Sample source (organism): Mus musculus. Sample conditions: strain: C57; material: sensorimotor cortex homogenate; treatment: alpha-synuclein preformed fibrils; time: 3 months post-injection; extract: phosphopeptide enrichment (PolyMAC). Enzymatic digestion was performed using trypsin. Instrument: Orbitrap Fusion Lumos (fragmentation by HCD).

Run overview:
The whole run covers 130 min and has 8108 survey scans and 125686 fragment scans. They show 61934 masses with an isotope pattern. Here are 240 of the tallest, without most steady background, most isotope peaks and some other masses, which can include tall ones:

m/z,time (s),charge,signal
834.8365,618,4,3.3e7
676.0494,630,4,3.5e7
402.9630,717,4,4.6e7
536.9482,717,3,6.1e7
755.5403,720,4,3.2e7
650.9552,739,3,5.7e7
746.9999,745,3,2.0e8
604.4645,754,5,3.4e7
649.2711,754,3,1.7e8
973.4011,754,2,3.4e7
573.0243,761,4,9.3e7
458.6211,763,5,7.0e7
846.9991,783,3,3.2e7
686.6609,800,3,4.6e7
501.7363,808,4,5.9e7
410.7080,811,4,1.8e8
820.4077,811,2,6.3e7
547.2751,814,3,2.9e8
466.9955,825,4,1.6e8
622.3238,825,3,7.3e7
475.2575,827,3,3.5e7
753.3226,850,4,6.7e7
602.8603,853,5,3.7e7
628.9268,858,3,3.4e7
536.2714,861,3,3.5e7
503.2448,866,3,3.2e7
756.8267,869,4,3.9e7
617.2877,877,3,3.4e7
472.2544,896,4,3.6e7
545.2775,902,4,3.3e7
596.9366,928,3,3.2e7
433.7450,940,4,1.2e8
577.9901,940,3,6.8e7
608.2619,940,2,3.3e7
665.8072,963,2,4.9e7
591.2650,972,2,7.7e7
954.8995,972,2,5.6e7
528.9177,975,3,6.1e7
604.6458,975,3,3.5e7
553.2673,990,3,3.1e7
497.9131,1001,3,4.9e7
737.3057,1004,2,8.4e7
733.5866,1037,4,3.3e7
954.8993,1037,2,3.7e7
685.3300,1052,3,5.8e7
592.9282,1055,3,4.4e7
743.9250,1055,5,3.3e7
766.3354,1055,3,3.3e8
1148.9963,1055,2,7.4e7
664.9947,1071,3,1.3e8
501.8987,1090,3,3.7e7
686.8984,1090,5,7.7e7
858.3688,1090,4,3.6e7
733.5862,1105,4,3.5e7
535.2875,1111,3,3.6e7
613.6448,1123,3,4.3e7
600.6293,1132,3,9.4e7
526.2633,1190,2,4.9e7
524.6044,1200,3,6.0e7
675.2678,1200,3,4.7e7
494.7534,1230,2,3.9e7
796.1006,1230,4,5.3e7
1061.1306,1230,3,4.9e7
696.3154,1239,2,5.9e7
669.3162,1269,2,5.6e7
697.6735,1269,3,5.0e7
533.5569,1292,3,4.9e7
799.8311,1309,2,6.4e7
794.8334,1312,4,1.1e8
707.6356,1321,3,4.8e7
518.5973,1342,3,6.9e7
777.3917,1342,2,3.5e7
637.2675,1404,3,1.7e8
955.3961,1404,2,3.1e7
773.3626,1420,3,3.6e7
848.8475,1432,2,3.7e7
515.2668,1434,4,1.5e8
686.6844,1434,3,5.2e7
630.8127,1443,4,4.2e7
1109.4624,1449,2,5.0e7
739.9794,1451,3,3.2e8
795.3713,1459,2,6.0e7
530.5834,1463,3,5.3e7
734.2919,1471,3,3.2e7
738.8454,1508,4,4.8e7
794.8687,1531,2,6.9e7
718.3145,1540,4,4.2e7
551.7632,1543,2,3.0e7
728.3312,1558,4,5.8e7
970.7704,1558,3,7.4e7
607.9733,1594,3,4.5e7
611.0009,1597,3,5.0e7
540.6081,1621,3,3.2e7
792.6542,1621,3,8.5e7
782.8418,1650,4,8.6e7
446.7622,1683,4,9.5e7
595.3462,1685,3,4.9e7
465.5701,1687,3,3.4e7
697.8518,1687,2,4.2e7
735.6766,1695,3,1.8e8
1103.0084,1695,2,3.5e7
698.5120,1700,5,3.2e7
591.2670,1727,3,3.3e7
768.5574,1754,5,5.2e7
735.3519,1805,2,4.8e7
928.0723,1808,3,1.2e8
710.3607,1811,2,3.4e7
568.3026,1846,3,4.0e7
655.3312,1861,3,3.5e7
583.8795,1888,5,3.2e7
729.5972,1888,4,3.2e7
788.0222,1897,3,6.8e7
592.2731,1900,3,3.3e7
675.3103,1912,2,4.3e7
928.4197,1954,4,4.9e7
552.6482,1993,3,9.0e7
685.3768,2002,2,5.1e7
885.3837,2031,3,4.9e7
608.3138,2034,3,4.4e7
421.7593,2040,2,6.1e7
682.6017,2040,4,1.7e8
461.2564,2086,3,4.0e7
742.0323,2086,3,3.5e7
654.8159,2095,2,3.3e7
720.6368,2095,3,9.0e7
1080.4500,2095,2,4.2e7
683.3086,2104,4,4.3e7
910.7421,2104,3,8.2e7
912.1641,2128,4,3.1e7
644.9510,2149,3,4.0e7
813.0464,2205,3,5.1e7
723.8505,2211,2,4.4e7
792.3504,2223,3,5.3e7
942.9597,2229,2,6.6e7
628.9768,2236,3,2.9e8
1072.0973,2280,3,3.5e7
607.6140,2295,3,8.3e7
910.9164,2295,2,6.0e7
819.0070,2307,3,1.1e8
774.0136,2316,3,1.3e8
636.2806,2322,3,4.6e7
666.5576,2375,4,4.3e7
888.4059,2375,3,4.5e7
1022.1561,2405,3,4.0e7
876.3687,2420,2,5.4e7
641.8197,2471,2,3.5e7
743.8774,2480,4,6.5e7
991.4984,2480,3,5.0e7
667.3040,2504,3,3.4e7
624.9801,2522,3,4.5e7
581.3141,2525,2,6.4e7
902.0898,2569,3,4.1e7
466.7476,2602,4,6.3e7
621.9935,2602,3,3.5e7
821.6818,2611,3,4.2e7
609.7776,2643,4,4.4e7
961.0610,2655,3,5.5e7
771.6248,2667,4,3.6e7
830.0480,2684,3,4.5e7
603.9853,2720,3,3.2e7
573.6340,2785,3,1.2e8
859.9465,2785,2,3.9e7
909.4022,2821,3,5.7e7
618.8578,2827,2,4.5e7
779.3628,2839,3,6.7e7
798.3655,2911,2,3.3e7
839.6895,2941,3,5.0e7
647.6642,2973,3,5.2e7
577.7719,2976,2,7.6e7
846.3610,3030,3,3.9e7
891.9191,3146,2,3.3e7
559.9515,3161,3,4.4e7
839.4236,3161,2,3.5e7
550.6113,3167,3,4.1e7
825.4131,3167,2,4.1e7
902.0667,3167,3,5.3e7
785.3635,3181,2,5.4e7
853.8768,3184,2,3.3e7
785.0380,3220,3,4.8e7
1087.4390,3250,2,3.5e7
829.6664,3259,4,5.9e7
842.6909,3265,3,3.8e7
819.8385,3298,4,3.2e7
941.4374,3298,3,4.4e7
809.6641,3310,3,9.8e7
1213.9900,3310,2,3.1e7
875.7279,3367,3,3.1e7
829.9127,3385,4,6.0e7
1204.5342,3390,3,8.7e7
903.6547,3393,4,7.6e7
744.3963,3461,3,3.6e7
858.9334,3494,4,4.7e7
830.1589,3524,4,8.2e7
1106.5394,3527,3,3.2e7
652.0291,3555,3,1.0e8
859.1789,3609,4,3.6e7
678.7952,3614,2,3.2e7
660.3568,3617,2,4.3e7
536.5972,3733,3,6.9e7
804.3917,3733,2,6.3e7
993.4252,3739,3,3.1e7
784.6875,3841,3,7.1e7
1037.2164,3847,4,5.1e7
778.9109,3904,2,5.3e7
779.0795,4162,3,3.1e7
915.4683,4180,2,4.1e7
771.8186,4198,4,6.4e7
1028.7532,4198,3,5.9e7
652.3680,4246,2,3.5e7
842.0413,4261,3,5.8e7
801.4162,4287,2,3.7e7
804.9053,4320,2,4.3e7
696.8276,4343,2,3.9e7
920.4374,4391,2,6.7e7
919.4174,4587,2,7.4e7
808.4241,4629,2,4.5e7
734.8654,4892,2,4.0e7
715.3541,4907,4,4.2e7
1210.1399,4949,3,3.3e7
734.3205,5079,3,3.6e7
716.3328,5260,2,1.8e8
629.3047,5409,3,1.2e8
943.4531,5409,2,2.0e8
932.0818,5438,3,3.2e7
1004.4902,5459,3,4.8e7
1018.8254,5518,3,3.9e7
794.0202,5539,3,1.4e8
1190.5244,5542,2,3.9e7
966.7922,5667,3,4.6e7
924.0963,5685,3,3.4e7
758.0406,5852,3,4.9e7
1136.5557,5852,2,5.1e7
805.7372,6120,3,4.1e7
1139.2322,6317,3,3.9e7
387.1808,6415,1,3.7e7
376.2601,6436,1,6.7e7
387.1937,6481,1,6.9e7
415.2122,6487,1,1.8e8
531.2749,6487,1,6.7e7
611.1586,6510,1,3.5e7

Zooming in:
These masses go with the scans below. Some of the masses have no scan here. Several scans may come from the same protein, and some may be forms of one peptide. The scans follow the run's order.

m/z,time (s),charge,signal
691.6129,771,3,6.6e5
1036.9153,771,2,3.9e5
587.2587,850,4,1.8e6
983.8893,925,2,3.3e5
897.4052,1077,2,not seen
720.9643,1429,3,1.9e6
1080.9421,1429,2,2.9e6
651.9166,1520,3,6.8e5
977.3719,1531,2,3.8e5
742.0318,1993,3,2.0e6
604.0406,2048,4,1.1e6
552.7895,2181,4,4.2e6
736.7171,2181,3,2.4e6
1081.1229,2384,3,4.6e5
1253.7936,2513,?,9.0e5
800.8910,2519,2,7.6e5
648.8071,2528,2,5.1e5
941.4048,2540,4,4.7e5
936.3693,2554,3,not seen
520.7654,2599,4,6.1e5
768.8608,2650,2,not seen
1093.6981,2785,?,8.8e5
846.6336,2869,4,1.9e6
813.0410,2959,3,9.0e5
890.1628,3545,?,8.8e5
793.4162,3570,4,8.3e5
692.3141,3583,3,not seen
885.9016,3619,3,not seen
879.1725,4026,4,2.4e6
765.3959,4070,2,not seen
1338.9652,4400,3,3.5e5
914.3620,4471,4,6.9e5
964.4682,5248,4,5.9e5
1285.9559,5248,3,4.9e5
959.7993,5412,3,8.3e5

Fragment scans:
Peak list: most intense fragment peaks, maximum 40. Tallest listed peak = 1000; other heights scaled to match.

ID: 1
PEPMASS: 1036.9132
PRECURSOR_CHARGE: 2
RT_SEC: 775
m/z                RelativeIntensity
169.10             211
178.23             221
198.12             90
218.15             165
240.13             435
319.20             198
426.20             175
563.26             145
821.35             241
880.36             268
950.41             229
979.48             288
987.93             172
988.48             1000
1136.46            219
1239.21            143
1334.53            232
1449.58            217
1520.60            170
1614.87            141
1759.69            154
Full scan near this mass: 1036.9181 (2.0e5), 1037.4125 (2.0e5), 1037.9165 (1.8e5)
Ranked matches:
1) SKPAAADS[+79.9663]EGEEEEEDTAK (high, 90%)
2) S[+79.9663]KPAAADSEGEEEEEDTAK (very low, 5%)
The fragments leave the site open.
Marked peaks (top candidate): internal PA 169.10, b2-H2O 198.12, y2 218.15, internal PAA 240.13, y3 319.20, internal PAAAD 426.20, y5 563.26, y7 821.35, y17-H3PO4 2+ 880.36, y8 950.41, prec-H3PO4 2+ 987.93, y10 1136.46, y12-H3PO4 1334.53, y14-H3PO4 1520.60, y17-H3PO4 1759.69

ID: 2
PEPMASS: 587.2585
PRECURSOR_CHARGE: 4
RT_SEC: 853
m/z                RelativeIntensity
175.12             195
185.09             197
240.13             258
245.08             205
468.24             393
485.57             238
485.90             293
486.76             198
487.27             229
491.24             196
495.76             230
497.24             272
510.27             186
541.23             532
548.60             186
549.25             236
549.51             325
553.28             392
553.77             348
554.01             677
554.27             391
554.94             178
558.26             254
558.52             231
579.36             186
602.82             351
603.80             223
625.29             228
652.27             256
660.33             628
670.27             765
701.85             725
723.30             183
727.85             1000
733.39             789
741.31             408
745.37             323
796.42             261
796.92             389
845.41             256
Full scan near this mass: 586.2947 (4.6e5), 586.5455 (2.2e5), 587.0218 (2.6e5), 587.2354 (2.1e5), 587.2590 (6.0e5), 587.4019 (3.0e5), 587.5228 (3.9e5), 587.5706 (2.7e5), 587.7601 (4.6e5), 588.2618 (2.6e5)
Ranked matches:
1) EGKEDEAST[+79.9663]DVDEKPKETMK (low, 50%)
2) EGKEDEAS[+79.9663]TDVDEKPKETMK (low, 40%)
The fragments leave the site open.
Marked peaks (top candidate): internal ED 245.08, y8-H2O 2+ 486.76, y8 2+ 495.76, b5-H2O 541.23, y9 2+ 553.28, y10 2+ 602.82, y11 2+ 660.33, b6-H2O 670.27, y12-H3PO4 2+ 701.85, y6 733.39, b7-H2O 741.31, y13-H3PO4 2+ 745.37

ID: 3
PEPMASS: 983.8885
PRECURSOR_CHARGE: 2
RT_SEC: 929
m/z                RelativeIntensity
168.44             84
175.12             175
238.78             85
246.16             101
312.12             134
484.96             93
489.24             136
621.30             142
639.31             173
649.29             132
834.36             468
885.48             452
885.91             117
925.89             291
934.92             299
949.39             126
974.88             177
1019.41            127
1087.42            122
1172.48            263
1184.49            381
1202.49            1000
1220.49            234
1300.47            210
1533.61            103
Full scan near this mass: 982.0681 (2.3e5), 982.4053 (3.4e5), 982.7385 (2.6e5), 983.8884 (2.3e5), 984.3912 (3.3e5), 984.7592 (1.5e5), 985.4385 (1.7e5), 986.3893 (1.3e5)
Ranked matches:
1) EAELSHPSS[+79.9663]DSEENEAR (low, 60%)
2) EAELSHPS[+79.9663]SDSEENEAR (very low, 30%)
The fragments leave the site open.
Marked peaks (top candidate): y1 175.12, y2 246.16, b3-H2O 312.12, y4 489.24, b6-H2O 649.29, y7 834.36, y8 949.39, prec-H2O 2+ 974.88, y11-H3PO4 1202.49, y11 1300.47

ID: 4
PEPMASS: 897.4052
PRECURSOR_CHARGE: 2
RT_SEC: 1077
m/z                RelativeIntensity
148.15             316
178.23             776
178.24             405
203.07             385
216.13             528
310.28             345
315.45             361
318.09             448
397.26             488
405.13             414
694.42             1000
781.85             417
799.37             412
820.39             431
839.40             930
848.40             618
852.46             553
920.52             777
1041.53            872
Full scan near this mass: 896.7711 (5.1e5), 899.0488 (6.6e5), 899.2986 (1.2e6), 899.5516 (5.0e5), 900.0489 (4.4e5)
Ranked matches:
1) SDDSKSSS[+79.9663]PEPVTHLK (low, 45%)
2) SDDSKS[+79.9663]SSPEPVTHLK (very low, 30%)
3) SDDSKSS[+79.9663]SPEPVTHLK (very low, 10%)
4) SDDS[+79.9663]KSSSPEPVTHLK (very low, 5%)
The fragments leave the site open.
Marked peaks (top candidate): b2 203.07, b3 318.09, y3 397.26, b4 405.13, y6 694.42, prec-H3PO4 2+ 848.40, y8 920.52

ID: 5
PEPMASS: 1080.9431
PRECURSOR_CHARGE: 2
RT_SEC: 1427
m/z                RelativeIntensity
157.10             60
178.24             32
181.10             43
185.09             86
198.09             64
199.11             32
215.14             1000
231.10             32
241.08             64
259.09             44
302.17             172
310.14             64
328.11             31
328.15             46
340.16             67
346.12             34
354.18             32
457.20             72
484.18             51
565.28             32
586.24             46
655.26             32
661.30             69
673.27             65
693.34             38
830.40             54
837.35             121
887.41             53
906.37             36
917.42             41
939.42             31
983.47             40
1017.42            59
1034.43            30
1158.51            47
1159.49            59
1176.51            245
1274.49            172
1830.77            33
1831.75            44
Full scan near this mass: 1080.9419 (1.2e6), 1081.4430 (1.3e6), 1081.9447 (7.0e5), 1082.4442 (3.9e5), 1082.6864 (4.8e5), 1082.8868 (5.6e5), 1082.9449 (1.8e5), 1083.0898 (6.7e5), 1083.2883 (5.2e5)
Ranked matches:
1) AAQS[+79.9663]PQQHSSGDPTEEESPV (high, 90%)
Marked peaks: internal SP-CO 157.10, internal PT-H2O 181.10, internal SP 185.09, internal PT 199.11, y2 215.14, internal TE 231.10, internal EE-H2O 241.08, internal EE 259.09, y3 302.17, internal PTE-H2O 310.14, internal EES-H2O 328.11, internal PTE 328.15, b4-H3PO4 340.16, internal EES 346.12, internal PQQ 354.18, internal PTEE 457.20, b6-H3PO4 565.28, internal PTEEE 586.24, internal PTEEES 673.27, b7-H3PO4 693.34, b8-H3PO4 830.40, y8 887.41, b9-H3PO4 917.42, b12-H3PO4 1176.51, b12 1274.49

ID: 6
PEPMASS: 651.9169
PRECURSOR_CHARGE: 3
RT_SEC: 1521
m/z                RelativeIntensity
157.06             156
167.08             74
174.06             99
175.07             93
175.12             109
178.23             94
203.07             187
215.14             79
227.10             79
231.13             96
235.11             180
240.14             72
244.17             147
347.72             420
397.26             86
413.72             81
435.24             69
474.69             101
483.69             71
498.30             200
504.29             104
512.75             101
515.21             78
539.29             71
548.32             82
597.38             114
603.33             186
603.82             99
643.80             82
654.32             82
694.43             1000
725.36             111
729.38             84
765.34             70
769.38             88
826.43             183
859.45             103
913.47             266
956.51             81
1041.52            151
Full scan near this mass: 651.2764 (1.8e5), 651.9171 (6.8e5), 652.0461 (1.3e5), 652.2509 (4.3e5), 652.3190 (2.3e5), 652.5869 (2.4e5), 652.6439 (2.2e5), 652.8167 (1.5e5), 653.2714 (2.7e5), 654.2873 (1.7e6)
Ranked matches:
1) SDDS[+79.9663]KSS[+79.9663]S[+79.9663]PEPVTHLK (very low, 30%)
2) SDDS[+79.9663]KS[+79.9663]SS[+79.9663]PEPVTHLK (very low, 25%)
3) SDDSKS[+79.9663]S[+79.9663]S[+79.9663]PEPVTHLK (very low, 15%)
4) SDDS[+79.9663]KS[+79.9663]S[+79.9663]SPEPVTHLK (very low, 5%)
5) anything else (very low, 25%)
The fragments leave the site open.
Marked peaks (top candidate): a2 175.07, b2 203.07, y6 2+ 347.72, y3 397.26, internal PVTH 435.24, y4 498.30, b5-H3PO4 515.21, y5 597.38, y6 694.43

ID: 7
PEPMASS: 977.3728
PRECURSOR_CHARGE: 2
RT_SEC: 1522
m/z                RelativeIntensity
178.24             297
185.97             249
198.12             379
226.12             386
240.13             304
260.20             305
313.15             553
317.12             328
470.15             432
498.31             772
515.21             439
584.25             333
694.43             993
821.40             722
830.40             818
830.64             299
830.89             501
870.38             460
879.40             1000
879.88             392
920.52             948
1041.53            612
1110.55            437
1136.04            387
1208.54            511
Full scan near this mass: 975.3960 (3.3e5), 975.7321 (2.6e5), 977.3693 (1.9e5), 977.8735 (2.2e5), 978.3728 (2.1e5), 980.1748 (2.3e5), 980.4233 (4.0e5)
Ranked matches:
1) S[+79.9663]DDSKS[+79.9663]SS[+79.9663]PEPVTHLK (very low, 25%)
2) S[+79.9663]DDSKSS[+79.9663]S[+79.9663]PEPVTHLK (very low, 15%)
3) S[+79.9663]DDS[+79.9663]KSSS[+79.9663]PEPVTHLK (very low, 15%)
4) SDDS[+79.9663]KS[+79.9663]SS[+79.9663]PEPVTHLK (very low, 5%)
5) anything else (low, 40%)
The fragments leave the site open.
Marked peaks (top candidate): y2 260.20, y4 498.31, b5-H3PO4 515.21, y6 694.43, y8 920.52

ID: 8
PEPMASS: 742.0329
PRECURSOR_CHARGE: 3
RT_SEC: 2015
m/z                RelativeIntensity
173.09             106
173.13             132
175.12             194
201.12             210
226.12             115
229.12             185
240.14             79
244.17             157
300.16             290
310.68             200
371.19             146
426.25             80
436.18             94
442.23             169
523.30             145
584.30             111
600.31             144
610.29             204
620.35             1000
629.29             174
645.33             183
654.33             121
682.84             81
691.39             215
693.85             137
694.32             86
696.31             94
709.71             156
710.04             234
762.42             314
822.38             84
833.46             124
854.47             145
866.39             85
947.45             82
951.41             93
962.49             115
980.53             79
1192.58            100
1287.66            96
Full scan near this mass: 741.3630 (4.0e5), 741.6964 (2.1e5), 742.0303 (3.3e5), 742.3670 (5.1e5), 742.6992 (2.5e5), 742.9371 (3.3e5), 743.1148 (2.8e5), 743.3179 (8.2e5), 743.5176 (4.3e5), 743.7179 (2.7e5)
Ranked matches:
1) DLAAAAAQKS[+79.9663]PSAEAAAPPPGPR (low, 55%)
2) DLAAAAAQKSPS[+79.9663]AEAAAPPPGPR (low, 40%)
The fragments leave the site open.
Marked peaks (top candidate): y1 175.12, a2 201.12, b2 229.12, internal AAP 240.14, b3 300.16, y6 2+ 310.68, b4 371.19, y4 426.25, b5 442.23, y5 523.30, b7 584.30, y13-H2O 2+ 600.31, y6 620.35, b15-H3PO4 2+ 682.84, y7 691.39, b14 2+ 696.31, y8 762.42, y9 833.46

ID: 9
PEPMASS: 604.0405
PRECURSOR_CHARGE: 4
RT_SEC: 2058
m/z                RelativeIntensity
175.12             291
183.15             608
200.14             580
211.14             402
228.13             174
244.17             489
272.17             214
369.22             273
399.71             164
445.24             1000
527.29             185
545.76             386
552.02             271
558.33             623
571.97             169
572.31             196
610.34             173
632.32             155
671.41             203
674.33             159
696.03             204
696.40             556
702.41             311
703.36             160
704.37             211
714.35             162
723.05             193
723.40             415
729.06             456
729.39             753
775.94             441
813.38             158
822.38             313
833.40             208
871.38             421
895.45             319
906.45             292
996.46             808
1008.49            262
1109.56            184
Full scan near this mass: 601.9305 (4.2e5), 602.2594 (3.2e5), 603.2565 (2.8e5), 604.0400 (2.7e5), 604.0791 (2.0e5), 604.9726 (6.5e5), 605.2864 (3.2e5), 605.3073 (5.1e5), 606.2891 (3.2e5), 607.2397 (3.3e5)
Ranked matches:
1) S[+79.9663]KESLQEAGKSDANTDLIGGSPK at M+1 (low, 55%)
2) SKES[+79.9663]LQEAGKSDANTDLIGGSPK at M+1 (very low, 30%)
3) anything else (very low, 15%)
The fragments leave the site open.
Marked peaks (top candidate): internal IGG 228.13, y2 244.17, y5 445.24, b5-H3PO4 527.29, y6 558.33, y7 671.41, b14-H3PO4 2+ 714.35, b16-H3PO4 2+ 822.38, b16 2+ 871.38

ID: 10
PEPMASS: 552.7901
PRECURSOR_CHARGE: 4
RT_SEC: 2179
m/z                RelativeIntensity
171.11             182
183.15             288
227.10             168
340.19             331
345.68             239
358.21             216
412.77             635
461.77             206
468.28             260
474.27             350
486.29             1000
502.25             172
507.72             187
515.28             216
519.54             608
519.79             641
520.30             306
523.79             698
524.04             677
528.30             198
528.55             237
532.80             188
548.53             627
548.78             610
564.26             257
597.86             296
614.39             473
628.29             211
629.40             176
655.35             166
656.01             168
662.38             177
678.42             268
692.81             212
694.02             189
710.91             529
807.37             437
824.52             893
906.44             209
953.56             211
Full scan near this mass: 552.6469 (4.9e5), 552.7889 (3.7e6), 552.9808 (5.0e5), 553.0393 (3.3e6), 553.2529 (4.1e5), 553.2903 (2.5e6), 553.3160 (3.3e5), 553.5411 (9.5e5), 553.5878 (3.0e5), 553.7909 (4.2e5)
Ranked matches:
1) KNYKSS[+79.9663]PEIQEPIKPLEK (low, 45%)
2) KNY[+79.9663]KSSPEIQEPIKPLEK (low, 40%)
3) KNYKS[+79.9663]SPEIQEPIKPLEK (very low, 10%)
The fragments leave the site open.
Marked peaks (top candidate): internal PE 227.10, internal PEI 340.19, b6-H3PO4 2+ 345.68, y7 2+ 412.77, y4-H2O 468.28, y12 3+ 474.27, y4 486.29, b8 2+ 507.72, prec-H3PO4 4+ 528.30, prec-H3PO4 4+ 13C 528.55, y9-NH3 2+ 532.80, prec-NH3 4+ 548.53, prec-NH3 4+ 13C 548.78, b9 2+ 564.26, y10 2+ 597.86, y5 614.39, b10 2+ 628.29, y11 2+ 662.38, internal PIKPLE 678.42, b11 2+ 692.81, y17 3+ 694.02, y12 2+ 710.91, y7 824.52, y8 953.56

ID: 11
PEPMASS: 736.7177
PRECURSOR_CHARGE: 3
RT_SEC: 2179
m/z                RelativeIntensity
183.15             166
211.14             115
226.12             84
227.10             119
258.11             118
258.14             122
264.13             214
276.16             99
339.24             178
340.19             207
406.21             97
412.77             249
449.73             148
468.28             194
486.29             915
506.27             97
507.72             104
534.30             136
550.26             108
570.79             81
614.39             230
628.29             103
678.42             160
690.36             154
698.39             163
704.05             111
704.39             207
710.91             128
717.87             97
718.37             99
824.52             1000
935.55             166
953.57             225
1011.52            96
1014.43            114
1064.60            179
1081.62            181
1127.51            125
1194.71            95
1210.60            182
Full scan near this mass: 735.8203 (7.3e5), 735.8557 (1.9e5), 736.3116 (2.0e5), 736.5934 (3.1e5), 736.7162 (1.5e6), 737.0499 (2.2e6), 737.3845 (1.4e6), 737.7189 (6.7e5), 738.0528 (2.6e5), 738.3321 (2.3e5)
Ranked matches:
1) KNYKSS[+79.9663]PEIQEPIKPLEK (moderate, 80%)
2) KNYKS[+79.9663]SPEIQEPIKPLEK (very low, 20%)
The fragments leave the site open.
Marked peaks (top candidate): internal PI-CO 183.15, internal PI 211.14, b2-NH3 226.12, internal PE 227.10, internal QE 258.11, y2-H2O 258.14, y2 276.16, internal PIK 339.24, internal PEI 340.19, b3 406.21, y7 2+ 412.77, y4-H2O 468.28, y4 486.29, b8 2+ 507.72, b4 534.30, y5 614.39, b10 2+ 628.29, internal PIKPLE 678.42, b6-H3PO4 690.36, prec-H3PO4 3+ 704.05, prec-H3PO4 3+ 13C 704.39, y12 2+ 710.91, y7 824.52, y8-H2O 935.55, y8 953.57, b8 1014.43, y9-NH3 1064.60, y9 1081.62, b9 1127.51, y10 1194.71

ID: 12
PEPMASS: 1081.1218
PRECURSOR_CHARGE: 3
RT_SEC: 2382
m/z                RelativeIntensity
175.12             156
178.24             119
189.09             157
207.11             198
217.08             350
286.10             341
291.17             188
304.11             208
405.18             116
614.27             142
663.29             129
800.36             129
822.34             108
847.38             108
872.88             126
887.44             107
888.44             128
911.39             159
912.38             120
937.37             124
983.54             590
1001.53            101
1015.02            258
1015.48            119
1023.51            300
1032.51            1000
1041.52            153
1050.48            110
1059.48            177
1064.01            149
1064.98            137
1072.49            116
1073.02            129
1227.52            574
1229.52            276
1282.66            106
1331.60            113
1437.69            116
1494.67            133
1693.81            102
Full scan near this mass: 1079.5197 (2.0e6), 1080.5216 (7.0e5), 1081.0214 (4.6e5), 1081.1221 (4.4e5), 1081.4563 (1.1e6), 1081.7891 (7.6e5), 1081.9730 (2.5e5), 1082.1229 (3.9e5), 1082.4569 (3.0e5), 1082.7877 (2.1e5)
Ranked matches:
1) TDSFSNTASSPDATS[+79.9663]PTGPLPSDQHQEDSGK (very low, 30%)
2) TDSFSNTAS[+79.9663]SPDATSPTGPLPSDQHQEDSGK (very low, 15%)
3) TDSFSNTASS[+79.9663]PDATSPTGPLPSDQHQEDSGK (very low, 15%)
4) TDSFSNT[+79.9663]ASSPDATSPTGPLPSDQHQEDSGK (very low, 10%)
5) anything else (very low, 30%)
The fragments leave the site open.
Marked peaks (top candidate): a2 189.09, b2 217.08, b3-H2O 286.10, y3 291.17, b3 304.11, y11 2+ 614.27, y6 663.29, y7 800.36, b9 911.39, y11 1227.52, y13 1437.69, y14 1494.67

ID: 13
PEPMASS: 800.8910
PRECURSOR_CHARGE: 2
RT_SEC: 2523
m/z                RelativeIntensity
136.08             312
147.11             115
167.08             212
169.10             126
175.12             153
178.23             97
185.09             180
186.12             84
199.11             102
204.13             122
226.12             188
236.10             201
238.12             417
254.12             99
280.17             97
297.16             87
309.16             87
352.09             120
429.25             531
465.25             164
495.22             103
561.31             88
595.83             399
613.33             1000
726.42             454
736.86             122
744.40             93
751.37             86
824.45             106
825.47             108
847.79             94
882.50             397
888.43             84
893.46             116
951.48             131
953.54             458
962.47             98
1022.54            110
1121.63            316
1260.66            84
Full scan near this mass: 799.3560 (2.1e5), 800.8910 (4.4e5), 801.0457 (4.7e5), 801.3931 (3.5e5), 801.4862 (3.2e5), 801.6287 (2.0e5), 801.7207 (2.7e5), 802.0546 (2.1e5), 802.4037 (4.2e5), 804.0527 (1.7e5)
Ranked matches:
1) GAPSS[+79.9663]PAAGVLPSPQGK (high, 95%)
Marked peaks: y1 147.11, internal PS-H2O 167.08, internal AP 169.10, internal PS 185.09, y2-H2O 186.12, y2 204.13, b3 226.12, internal PAAG 297.16, internal PSS[+79.9663] 352.09, y4 429.25, y13-H3PO4 2+ 595.83, y6 613.33, y7 726.42, y15 2+ 736.86, y9 882.50, y10 953.54, y12 1121.63

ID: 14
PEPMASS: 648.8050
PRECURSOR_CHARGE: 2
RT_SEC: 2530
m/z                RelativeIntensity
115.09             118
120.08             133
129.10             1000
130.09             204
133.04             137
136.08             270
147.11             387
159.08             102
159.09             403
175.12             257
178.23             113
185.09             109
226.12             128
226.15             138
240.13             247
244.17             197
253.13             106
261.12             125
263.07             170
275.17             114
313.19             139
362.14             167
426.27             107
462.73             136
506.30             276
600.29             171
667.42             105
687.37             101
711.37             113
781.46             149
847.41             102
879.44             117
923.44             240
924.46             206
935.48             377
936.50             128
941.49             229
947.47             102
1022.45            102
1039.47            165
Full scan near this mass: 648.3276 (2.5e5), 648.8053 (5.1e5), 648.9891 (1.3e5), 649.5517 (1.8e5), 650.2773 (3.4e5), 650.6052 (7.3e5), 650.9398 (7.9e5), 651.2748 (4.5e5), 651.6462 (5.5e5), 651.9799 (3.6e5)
Ranked matches:
1) ASVC[+57.0215]NLQIS[+79.9663]PK (very high, 99%)
Marked peaks: y1-H2O 129.10, y1-NH3 130.09, imm(C(cam)) 133.04, y1 147.11, b2 159.08, y2-H2O 226.15, b3-H2O 240.13, y2 244.17, y3-H3PO4 313.19, y4-H3PO4 426.27, y6-H3PO4 667.42, y7-H3PO4 781.46, y7 879.44, y8-H3PO4 941.49, y8-NH3 1022.45, y8 1039.47

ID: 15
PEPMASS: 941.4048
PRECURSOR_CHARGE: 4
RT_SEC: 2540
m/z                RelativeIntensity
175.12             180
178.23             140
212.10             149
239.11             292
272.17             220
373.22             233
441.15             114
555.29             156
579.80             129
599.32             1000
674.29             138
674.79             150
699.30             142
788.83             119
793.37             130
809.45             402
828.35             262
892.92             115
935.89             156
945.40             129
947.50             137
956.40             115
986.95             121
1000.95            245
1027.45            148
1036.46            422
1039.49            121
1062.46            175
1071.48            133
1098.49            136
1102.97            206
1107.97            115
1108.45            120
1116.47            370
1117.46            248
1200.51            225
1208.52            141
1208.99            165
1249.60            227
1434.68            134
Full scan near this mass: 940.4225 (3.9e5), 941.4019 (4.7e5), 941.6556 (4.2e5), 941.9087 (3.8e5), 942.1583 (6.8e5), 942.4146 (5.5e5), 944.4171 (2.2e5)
Ranked matches:
1) HTSSSGAAEGASC[+57.0215]SERPAGSLAC[+57.0215]PSPNC[+57.0215]S[+79.9663]PLPETPR (high, 90%)
Marked peaks: y1 175.12, internal PN 212.10, b2 239.11, y2 272.17, y3 373.22, y5 599.32, y11 2+ 674.29, y11 2+ 13C 674.79, b8 699.30, y7 809.45, b9 828.35, b20-NH3 2+ 935.89, b21 2+ 1000.95, b22-H2O 2+ 1027.45, b22 2+ 1036.46, b23-NH3 2+ 1107.97, b23 2+ 1116.47, b25 2+ 1208.52, y11-H3PO4 1249.60

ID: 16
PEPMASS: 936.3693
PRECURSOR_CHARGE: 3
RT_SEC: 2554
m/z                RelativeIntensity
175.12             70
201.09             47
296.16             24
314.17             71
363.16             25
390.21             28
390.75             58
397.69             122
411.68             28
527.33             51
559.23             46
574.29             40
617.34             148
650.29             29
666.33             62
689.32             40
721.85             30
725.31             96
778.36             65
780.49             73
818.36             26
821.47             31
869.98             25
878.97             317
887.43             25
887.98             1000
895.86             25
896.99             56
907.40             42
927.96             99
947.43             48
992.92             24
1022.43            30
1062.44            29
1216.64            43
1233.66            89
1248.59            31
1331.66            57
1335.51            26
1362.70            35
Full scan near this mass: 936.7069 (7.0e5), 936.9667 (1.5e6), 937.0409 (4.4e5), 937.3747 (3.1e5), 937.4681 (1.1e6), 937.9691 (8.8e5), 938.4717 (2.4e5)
Ranked matches:
1) [+42.0106]-MDRNPS[+79.9663]PPPPTC[+57.0215]GSEDEEDLGGGDR (high, 90%)
Marked peaks: y1 175.12, b6-H3PO4 2+ 363.16, b7-H3PO4 2+ 411.68, b4 559.23, y6 574.29, y7 689.32, b6-H3PO4 725.31, y8 818.36, y17 2+ 895.86, y19 2+ 992.92, y10 1062.44, y13 1335.51

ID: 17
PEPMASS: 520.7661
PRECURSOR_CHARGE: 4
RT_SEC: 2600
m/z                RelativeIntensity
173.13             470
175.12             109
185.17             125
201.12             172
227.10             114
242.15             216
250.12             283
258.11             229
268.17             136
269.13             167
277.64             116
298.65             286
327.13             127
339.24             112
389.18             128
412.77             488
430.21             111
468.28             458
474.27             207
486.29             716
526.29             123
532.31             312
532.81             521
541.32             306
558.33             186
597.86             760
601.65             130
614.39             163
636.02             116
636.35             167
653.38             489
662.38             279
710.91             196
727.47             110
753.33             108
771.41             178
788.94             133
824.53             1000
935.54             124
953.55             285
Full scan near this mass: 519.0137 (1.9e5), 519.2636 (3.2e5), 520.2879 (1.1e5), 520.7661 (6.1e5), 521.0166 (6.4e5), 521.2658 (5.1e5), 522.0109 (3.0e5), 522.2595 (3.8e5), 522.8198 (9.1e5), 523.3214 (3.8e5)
Ranked matches:
1) NYKSS[+79.9663]PEIQEPIKPLEK (moderate, 75%)
2) NYKS[+79.9663]SPEIQEPIKPLEK (very low, 20%)
The fragments leave the site open.
Marked peaks (top candidate): internal PE 227.10, internal IQ 242.15, a2 250.12, internal QE 258.11, internal PIK 339.24, b3-NH3 389.18, y7 2+ 412.77, y4-H2O 468.28, y12 3+ 474.27, y4 486.29, y9-H2O 2+ 532.31, y9-NH3 2+ 532.81, y9 2+ 541.32, y10 2+ 597.86, y15 3+ 601.65, y5 614.39, y11-H2O 2+ 653.38, y11 2+ 662.38, y12 2+ 710.91, y6 727.47, y14-H3PO4 2+ 788.94, y7 824.53

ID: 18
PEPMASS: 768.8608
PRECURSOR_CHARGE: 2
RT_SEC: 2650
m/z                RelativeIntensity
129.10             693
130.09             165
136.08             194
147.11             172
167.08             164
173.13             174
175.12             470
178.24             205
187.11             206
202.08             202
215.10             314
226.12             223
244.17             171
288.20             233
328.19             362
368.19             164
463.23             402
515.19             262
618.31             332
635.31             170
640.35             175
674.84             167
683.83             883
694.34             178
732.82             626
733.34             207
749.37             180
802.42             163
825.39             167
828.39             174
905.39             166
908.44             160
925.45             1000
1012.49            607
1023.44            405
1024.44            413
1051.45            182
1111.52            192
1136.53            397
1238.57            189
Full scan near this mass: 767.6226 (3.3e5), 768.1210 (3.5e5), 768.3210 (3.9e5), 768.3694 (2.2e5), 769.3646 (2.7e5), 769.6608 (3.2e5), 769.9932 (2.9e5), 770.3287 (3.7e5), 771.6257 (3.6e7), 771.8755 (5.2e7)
Ranked matches:
1) VDIVSPGGDNAGS[+79.9663]LR (very high, 99%)
Marked peaks: y1 175.12, a2 187.11, b2 215.10, y2 288.20, b3 328.19, y10-H3PO4 2+ 463.23, y9-H3PO4 828.39, y10-H3PO4 925.45, y11-H3PO4 1012.49, y10 1023.44, y10 13C 1024.44

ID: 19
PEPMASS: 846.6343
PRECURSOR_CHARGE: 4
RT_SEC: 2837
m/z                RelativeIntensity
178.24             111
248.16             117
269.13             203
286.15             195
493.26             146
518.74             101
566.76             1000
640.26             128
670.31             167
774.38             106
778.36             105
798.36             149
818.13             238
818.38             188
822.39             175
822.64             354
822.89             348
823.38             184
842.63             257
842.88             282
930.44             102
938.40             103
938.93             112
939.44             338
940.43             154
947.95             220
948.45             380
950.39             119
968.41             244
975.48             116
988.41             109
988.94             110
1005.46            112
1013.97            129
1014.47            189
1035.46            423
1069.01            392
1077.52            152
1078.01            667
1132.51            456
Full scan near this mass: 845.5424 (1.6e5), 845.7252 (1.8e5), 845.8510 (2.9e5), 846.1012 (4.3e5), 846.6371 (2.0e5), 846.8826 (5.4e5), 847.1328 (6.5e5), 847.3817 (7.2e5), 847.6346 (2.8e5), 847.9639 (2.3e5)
Ranked matches:
1) ERPGS[+79.9663]TGEGDLVSLRENDMKPPDNTDSASTK (low, 50%)
2) ERPGST[+79.9663]GEGDLVSLRENDMKPPDNTDSASTK (very low, 25%)
3) ERPGSTGEGDLVS[+79.9663]LRENDMKPPDNTDSASTK (very low, 10%)
The fragments leave the site open.
Marked peaks (top candidate): y2 248.16, b2-NH3 269.13, b2 286.15, y5 493.26, y11 2+ 566.76, internal PPDNTD 640.26, y8 823.38, y9 938.40, b18-H3PO4 2+ 947.95, b18-H3PO4 2+ 13C 948.45, b10-H3PO4 968.41, b18-NH3 2+ 988.41, y10 1035.46, b20-H3PO4 2+ 1077.52, y11 1132.51

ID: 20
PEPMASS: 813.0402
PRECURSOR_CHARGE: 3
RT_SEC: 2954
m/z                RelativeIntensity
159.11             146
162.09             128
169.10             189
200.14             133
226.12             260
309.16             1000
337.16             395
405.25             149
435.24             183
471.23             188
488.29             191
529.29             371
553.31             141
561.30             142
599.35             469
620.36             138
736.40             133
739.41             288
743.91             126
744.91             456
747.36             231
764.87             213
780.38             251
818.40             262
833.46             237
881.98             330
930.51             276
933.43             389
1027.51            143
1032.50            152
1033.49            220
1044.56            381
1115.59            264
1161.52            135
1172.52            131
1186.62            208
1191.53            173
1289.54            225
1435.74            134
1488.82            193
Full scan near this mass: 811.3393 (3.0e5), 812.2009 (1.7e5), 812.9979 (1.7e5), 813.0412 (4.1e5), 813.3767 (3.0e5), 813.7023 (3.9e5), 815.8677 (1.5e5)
Ranked matches:
1) SARSS[+79.9663]PPPLSGASEVDAGELGSER at M+1 (low, 50%)
2) S[+79.9663]ARSSPPPLSGASEVDAGELGSER at M+1 (very low, 20%)
3) SARS[+79.9663]SPPPLSGASEVDAGELGSER at M+1 (very low, 10%)
4) SARSSPPPLS[+79.9663]GASEVDAGELGSER at M+1 (very low, 5%)
5) anything else (very low, 15%)
The fragments leave the site open.
Marked peaks (top candidate): internal PPPL 405.25, b5-H3PO4 471.23, y5 561.30, y7 747.36, y8 818.40, y9 933.43, y10 1032.50, y10 13C 1033.49

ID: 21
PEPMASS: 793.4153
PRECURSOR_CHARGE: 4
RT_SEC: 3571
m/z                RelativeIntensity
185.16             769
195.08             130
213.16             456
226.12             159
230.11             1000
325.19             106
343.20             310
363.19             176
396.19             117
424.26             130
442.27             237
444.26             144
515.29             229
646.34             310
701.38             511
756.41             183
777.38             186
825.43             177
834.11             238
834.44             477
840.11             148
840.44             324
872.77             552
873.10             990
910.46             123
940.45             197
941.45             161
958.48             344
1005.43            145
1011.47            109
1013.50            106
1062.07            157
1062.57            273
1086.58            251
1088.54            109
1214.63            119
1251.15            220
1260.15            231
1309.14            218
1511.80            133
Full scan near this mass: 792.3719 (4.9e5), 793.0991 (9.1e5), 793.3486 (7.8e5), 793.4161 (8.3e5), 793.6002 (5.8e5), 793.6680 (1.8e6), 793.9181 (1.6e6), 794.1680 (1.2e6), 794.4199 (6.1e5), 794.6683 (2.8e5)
Ranked matches:
1) VITQIPGATS[+79.9663]PGKVETPSLQKEQPQLSEK (moderate, 75%)
2) VITQIPGAT[+79.9663]SPGKVETPSLQKEQPQLSEK (very low, 10%)
3) anything else (very low, 15%)
The fragments leave the site open.
Marked peaks (top candidate): a2 185.16, b2 213.16, internal PGA 226.12, internal GAT 230.11, y3 363.19, b4-H2O 424.26, b4 442.27, y6 701.38, y13 2+ 756.41, y24 3+ 872.77, y24 3+ 13C 873.10, y25 3+ 910.46, y8 958.48, y19 2+ 1062.07, y19 2+ 13C 1062.57, y9 1086.58, y10 1214.63, y13 1511.80

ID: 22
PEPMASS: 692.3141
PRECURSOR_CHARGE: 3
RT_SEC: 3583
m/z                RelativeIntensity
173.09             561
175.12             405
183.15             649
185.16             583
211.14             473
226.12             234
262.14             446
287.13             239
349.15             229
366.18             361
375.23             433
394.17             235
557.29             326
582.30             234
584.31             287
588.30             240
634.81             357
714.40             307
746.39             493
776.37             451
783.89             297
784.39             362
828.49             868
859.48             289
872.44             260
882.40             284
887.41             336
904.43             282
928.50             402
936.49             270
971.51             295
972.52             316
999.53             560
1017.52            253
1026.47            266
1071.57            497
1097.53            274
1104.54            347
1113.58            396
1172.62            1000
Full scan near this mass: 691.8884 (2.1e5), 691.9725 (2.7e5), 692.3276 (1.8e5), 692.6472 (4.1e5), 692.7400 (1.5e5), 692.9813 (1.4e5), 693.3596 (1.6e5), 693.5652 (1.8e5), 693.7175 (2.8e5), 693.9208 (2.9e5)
Ranked matches:
1) QNS[+79.9663]VGEIYSLQGHGFGSSK (high, 85%)
2) QNSVGEIY[+79.9663]SLQGHGFGSSK (very low, 5%)
The fragments leave the site open.
Marked peaks (top candidate): y6 582.30, y8 776.37, y15 2+ 783.89, y15 2+ 13C 784.39, y9-NH3 887.41, y9 904.43, y10 1017.52, y11 1104.54

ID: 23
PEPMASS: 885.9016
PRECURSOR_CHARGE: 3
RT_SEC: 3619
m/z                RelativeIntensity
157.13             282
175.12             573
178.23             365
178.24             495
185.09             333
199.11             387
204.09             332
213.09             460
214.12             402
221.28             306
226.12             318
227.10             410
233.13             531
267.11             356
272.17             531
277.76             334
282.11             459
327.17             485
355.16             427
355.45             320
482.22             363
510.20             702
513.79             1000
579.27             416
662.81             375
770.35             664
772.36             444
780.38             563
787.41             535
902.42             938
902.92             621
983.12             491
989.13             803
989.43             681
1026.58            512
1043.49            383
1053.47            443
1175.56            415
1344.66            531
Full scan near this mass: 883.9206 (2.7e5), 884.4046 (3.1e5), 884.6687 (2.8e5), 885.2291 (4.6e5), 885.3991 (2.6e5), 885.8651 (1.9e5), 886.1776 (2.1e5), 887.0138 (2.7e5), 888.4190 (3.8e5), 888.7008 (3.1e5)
Ranked matches: none found

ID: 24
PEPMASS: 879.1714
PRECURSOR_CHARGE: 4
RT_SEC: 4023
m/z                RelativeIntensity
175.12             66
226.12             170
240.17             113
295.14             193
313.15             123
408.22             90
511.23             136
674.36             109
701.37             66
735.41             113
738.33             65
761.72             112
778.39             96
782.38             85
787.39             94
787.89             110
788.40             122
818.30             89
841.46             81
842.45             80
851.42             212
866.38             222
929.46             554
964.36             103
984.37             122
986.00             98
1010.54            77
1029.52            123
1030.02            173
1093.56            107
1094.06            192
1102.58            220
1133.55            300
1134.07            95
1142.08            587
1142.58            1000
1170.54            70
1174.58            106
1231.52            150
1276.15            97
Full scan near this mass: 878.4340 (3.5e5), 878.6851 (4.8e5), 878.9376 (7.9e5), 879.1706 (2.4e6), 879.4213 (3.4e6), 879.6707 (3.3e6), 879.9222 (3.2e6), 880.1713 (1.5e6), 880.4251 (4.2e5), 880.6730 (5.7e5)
Ranked matches:
1) QSGT[+79.9663]PPGMGAPGIPGASIVGGAGGREPSTTSGGGQLNR (low, 60%)
2) QS[+79.9663]GTPPGMGAPGIPGASIVGGAGGREPSTTSGGGQLNR (very low, 30%)
The fragments leave the site open.
Marked peaks (top candidate): y1 175.12, internal GAP 226.12, internal PGAS 313.15, internal PPGMGA 511.23, y7 701.37, b8-H3PO4 738.33, y25 3+ 761.72, y16-H2O 2+ 778.39, y16 2+ 787.39, y16 2+ 13C 787.89, y8 788.40, b8-H2O 818.30, y18 2+ 851.42, b10-H3PO4 866.38, y20 2+ 929.46, b10 964.36, y21 2+ 986.00, y22 2+ 1029.52, y22 2+ 13C 1030.02, y24 2+ 1093.56, y24 2+ 13C 1094.06, b13-H3PO4 1133.55, y25 2+ 1142.08, y25 2+ 13C 1142.58, b26 2+ 1170.54, y12 1174.58, b13 1231.52

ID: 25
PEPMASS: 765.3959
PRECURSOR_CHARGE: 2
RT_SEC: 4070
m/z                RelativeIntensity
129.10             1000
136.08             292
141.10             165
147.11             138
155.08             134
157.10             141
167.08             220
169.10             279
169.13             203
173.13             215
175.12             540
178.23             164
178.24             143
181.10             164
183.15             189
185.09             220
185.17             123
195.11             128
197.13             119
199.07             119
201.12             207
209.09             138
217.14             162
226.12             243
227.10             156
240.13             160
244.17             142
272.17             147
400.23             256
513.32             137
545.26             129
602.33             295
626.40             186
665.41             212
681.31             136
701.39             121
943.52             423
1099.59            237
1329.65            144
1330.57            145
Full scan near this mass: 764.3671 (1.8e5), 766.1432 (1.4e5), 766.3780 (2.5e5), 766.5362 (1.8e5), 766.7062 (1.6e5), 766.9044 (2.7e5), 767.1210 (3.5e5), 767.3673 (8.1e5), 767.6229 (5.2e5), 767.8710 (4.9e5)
Ranked matches:
1) VTDDGVELVAENLR (high, 90%)
Marked peaks: a2 173.13, y1 175.12, b2 201.12, y5 602.33, y6 701.39, y8 943.52, y10 1099.59, y12 1329.65

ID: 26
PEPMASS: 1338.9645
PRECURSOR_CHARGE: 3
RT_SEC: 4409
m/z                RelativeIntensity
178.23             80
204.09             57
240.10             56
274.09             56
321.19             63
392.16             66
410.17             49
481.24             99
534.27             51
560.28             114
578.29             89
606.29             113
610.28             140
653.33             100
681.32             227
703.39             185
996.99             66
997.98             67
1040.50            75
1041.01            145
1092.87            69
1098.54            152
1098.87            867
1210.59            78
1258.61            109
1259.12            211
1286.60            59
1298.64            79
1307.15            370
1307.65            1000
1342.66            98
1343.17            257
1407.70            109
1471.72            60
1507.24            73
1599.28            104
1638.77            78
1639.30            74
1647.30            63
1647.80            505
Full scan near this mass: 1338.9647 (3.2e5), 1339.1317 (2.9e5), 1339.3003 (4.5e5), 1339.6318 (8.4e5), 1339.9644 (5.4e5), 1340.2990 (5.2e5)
Ranked matches:
1) EQTS[+79.9663]PVPPSAQEAPPPLESPRPPGPPATSGC[+57.0215]DLAGTWR (low, 50%)
2) EQT[+79.9663]SPVPPSAQEAPPPLESPRPPGPPATSGC[+57.0215]DLAGTWR (very low, 5%)
3) anything else (low, 45%)
The fragments leave the site open.
Marked peaks (top candidate): b2-H2O 240.10, y6 703.39, y19 2+ 996.99, y20 2+ 1040.50, y20 2+ 13C 1041.01, y24 2+ 1258.61, y24 2+ 13C 1259.12, y25-NH3 2+ 1298.64, y25 2+ 1307.15, y25 2+ 13C 1307.65, y26 2+ 1342.66, y26 2+ 13C 1343.17, y32 2+ 1647.30

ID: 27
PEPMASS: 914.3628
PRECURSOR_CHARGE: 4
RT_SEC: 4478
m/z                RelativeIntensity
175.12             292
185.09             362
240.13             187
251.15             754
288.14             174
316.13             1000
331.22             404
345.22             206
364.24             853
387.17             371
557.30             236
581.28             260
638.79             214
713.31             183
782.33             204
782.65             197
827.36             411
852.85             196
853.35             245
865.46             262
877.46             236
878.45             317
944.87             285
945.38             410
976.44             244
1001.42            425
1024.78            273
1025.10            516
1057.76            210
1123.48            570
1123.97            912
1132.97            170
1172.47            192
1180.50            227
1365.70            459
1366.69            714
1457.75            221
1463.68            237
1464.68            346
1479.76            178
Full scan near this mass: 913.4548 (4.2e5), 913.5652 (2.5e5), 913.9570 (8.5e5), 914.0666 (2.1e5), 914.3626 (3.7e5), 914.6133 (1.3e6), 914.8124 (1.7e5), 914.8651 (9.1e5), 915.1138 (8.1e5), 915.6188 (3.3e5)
Ranked matches:
1) [+42.0106]-AAMAPGGGGSGSGVNPFLS[+79.9663]DS[+79.9663]DEDDDEVAATEDRR (moderate, 75%)
2) [+42.0106]-AAMAPGGGGS[+79.9663]GSGVNPFLSDS[+79.9663]DEDDDEVAATEDRR (very low, 5%)
3) [+42.0106]-AAMAPGGGGSGS[+79.9663]GVNPFLSDS[+79.9663]DEDDDEVAATEDRR (very low, 5%)
The fragments leave the site open.
Marked peaks (top candidate): y1 175.12, b2 185.09, a3 288.14, b3 316.13, y2 331.22, b4 387.17, y10 2+ 581.28, y11 2+ 638.79, y15-H3PO4 2+ 852.85, y15-H3PO4 2+ 13C 853.35, y20-H3PO4 2+ 1172.47

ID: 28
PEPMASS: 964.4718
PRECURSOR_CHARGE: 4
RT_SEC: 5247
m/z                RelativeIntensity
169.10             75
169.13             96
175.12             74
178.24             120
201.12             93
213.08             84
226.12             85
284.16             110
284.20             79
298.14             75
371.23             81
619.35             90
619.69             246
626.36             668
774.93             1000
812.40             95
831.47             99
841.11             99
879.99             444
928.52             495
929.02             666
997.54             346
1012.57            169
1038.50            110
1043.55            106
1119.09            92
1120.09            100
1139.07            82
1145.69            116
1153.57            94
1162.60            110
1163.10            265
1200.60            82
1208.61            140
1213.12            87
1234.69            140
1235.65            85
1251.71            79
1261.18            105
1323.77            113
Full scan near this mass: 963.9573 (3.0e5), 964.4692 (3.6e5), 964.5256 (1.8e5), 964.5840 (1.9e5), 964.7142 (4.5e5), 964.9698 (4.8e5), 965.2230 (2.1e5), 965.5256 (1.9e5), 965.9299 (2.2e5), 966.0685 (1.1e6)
Ranked matches:
1) GLLSQNGSFGPS[+79.9663]PVSGGEC[+57.0215]SPPLPAEPPGRPLSATLSR at M+1 (very low, 20%)
2) GLLSQNGSFGPSPVSGGEC[+57.0215]S[+79.9663]PPLPAEPPGRPLSATLSR at M+1 (very low, 20%)
3) GLLSQNGS[+79.9663]FGPSPVSGGEC[+57.0215]SPPLPAEPPGRPLSATLSR at M+1 (very low, 5%)
4) GLLSQNGSFGPSPVS[+79.9663]GGEC[+57.0215]SPPLPAEPPGRPLSATLSR at M+1 (very low, 5%)
5) anything else (low, 50%)
The fragments leave the site open.
Marked peaks (top candidate): internal PA 169.10, y1 175.12, internal LS 201.12, internal PVS 284.16, b3 284.20, internal PAE 298.14, b4 371.23, y18 3+ 619.35, y18 3+ 13C 619.69, y12 2+ 626.36, y15 2+ 774.93, y16 2+ 831.47, y17 2+ 879.99, y18 2+ 928.52, y18 2+ 13C 929.02, y24-NH3 2+ 1208.61, y12-NH3 1234.69, y12 1251.71

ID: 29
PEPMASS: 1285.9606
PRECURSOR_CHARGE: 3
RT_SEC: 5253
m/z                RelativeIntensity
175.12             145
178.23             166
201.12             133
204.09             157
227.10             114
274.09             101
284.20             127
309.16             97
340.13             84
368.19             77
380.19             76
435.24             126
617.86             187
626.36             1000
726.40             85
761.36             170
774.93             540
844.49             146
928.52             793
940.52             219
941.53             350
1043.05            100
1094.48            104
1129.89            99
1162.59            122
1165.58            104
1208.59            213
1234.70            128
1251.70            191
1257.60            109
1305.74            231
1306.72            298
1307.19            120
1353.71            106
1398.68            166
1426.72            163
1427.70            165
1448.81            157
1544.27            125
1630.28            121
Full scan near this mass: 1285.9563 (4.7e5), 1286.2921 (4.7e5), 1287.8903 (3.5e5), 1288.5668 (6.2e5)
Ranked matches:
1) GLLSQNGSFGPSPVSGGEC[+57.0215]S[+79.9663]PPLPAEPPGRPLSATLSR at M+2 (high, 85%)
2) anything else (very low, 15%)
Marked peaks: y1 175.12, internal LS 201.12, internal EP 227.10, b3 284.20, y12-NH3 2+ 617.86, y12 2+ 626.36, y14 2+ 726.40, y15 2+ 774.93, y8 844.49, y18 2+ 928.52, y20-H3PO4 2+ 1043.05, y12-NH3 1234.70, y12 1251.70, y27 2+ 1398.68, y29-H3PO4 2+ 1426.72

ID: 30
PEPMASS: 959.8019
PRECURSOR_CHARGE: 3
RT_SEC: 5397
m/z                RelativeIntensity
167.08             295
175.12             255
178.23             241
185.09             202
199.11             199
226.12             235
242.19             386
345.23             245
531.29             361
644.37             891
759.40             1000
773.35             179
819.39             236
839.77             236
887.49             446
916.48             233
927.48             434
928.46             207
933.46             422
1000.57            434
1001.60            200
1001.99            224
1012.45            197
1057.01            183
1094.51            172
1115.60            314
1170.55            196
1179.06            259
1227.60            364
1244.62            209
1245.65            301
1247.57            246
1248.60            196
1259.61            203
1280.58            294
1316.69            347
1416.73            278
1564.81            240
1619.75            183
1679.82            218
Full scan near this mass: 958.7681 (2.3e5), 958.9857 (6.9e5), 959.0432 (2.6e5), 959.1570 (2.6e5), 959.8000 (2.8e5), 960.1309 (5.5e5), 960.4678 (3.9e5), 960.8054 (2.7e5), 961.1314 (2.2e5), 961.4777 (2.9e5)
Ranked matches:
1) LKIS[+79.9663]PEQHWDFTAEDLKDLGEIGR (high, 85%)
2) anything else (very low, 15%)
Marked peaks: y1 175.12, b2 242.19, y3 345.23, y5 531.29, y6 644.37, y7 759.40, b12-NH3 2+ 773.35, y8 887.49, y9 1000.57, y18-NH3 2+ 1057.01, y10 1115.60, y13 1416.73

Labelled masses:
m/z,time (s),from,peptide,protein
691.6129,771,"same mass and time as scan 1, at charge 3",SKPAAADS[+79.9663]EGEEEEEDTAK (site uncertain),Abcf1
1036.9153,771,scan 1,SKPAAADS[+79.9663]EGEEEEEDTAK (site uncertain),Abcf1
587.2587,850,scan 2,EGKEDEAST[+79.9663]DVDEKPKETMK (site uncertain),Slc16a1
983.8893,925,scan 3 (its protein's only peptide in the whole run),EAELSHPSS[+79.9663]DSEENEAR (site uncertain),Trpm3 (rests on one peptide)
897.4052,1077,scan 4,SDDSKSSS[+79.9663]PEPVTHLK (site uncertain),Arhgap1
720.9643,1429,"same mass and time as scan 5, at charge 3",AAQS[+79.9663]PQQHSSGDPTEEESPV,Slc16a1
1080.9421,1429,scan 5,AAQS[+79.9663]PQQHSSGDPTEEESPV,Slc16a1
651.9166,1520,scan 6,SDDS[+79.9663]KSS[+79.9663]S[+79.9663]PEPVTHLK (only a guess),"Arhgap1, if the peptide is right"
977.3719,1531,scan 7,S[+79.9663]DDSKS[+79.9663]SS[+79.9663]PEPVTHLK (only a guess),"Arhgap1, if the peptide is right"
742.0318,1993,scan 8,DLAAAAAQKS[+79.9663]PSAEAAAPPPGPR (site uncertain),Gprin1
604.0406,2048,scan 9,S[+79.9663]KESLQEAGKSDANTDLIGGSPK at M+1 (site uncertain),Slc16a1
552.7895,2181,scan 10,KNYKSS[+79.9663]PEIQEPIKPLEK (site uncertain),Relch
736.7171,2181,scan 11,KNYKSS[+79.9663]PEIQEPIKPLEK (site uncertain),Relch
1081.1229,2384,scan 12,TDSFSNTASSPDATS[+79.9663]PTGPLPSDQHQEDSGK (only a guess),"Arhgap25, if the peptide is right"
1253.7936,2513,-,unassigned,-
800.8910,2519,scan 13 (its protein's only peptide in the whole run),GAPSS[+79.9663]PAAGVLPSPQGK,Nup188 (rests on one peptide)
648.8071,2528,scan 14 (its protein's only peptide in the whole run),ASVC[+57.0215]NLQIS[+79.9663]PK,Pik3c2a (rests on one peptide)
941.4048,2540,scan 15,HTSSSGAAEGASC[+57.0215]SERPAGSLAC[+57.0215]PSPNC[+57.0215]S[+79.9663]PLPETPR,Gprin1
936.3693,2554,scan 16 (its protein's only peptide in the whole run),[+42.0106]-MDRNPS[+79.9663]PPPPTC[+57.0215]GSEDEEDLGGGDR,Saal1 (rests on one peptide)
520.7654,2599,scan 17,NYKSS[+79.9663]PEIQEPIKPLEK (site uncertain),Relch
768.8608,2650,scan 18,VDIVSPGGDNAGS[+79.9663]LR,Gprin1
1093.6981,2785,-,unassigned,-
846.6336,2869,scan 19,ERPGS[+79.9663]TGEGDLVSLRENDMKPPDNTDSASTK (site uncertain),Gprin1
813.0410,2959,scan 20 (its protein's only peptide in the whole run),SARSS[+79.9663]PPPLSGASEVDAGELGSER at M+1 (site uncertain),Dpy19l1 (rests on one peptide)
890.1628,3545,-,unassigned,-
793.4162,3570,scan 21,VITQIPGATS[+79.9663]PGKVETPSLQKEQPQLSEK (site uncertain),Gprin1
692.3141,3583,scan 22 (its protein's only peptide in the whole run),QNS[+79.9663]VGEIYSLQGHGFGSSK (site uncertain),Dok6 (rests on one peptide)
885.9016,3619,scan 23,unassigned,-
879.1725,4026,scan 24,QSGT[+79.9663]PPGMGAPGIPGASIVGGAGGREPSTTSGGGQLNR (site uncertain),Relch
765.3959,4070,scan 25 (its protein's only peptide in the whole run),VTDDGVELVAENLR,Fbxl16 (rests on one peptide)
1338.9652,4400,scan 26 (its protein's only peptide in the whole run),EQTS[+79.9663]PVPPSAQEAPPPLESPRPPGPPATSGC[+57.0215]DLAGTWR (uncertain),"Dclk2, if the peptide is right (rests on one peptide)"
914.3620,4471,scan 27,[+42.0106]-AAMAPGGGGSGSGVNPFLS[+79.9663]DS[+79.9663]DEDDDEVAATEDRR (site uncertain),Relch
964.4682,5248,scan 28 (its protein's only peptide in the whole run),GLLSQNGSFGPS[+79.9663]PVSGGEC[+57.0215]SPPLPAEPPGRPLSATLSR at M+1 (only a guess),"Mia3, if the peptide is right (rests on one peptide)"
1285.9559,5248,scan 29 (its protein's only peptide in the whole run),GLLSQNGSFGPSPVSGGEC[+57.0215]S[+79.9663]PPLPAEPPGRPLSATLSR at M+2,Mia3 (rests on one peptide)
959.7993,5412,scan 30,LKIS[+79.9663]PEQHWDFTAEDLKDLGEIGR,Map2k4

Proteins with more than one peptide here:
- Scans 2, 5 and 9: 3 peptides of Monocarboxylate transporter 1 (Slc16a1, P53986). These scans cover residues 210-232 and 454-493 of its 493 residues.
- Scans 8, 15, 18, 19 and 21: 5 peptides of G protein-regulated inducer of neurite outgrowth 1 (Gprin1, Q3UNH4). These scans cover residues 29-64, 178-192, 215-245, 567-595 and 682-704 of its 932 residues.
- Scans 10, 11, 17, 24 and 27: 4 peptides of RAB11-binding protein RELCH (Relch, Q148V7). These scans cover residues 2-36, 140-177 and 239-256 of its 1216 residues.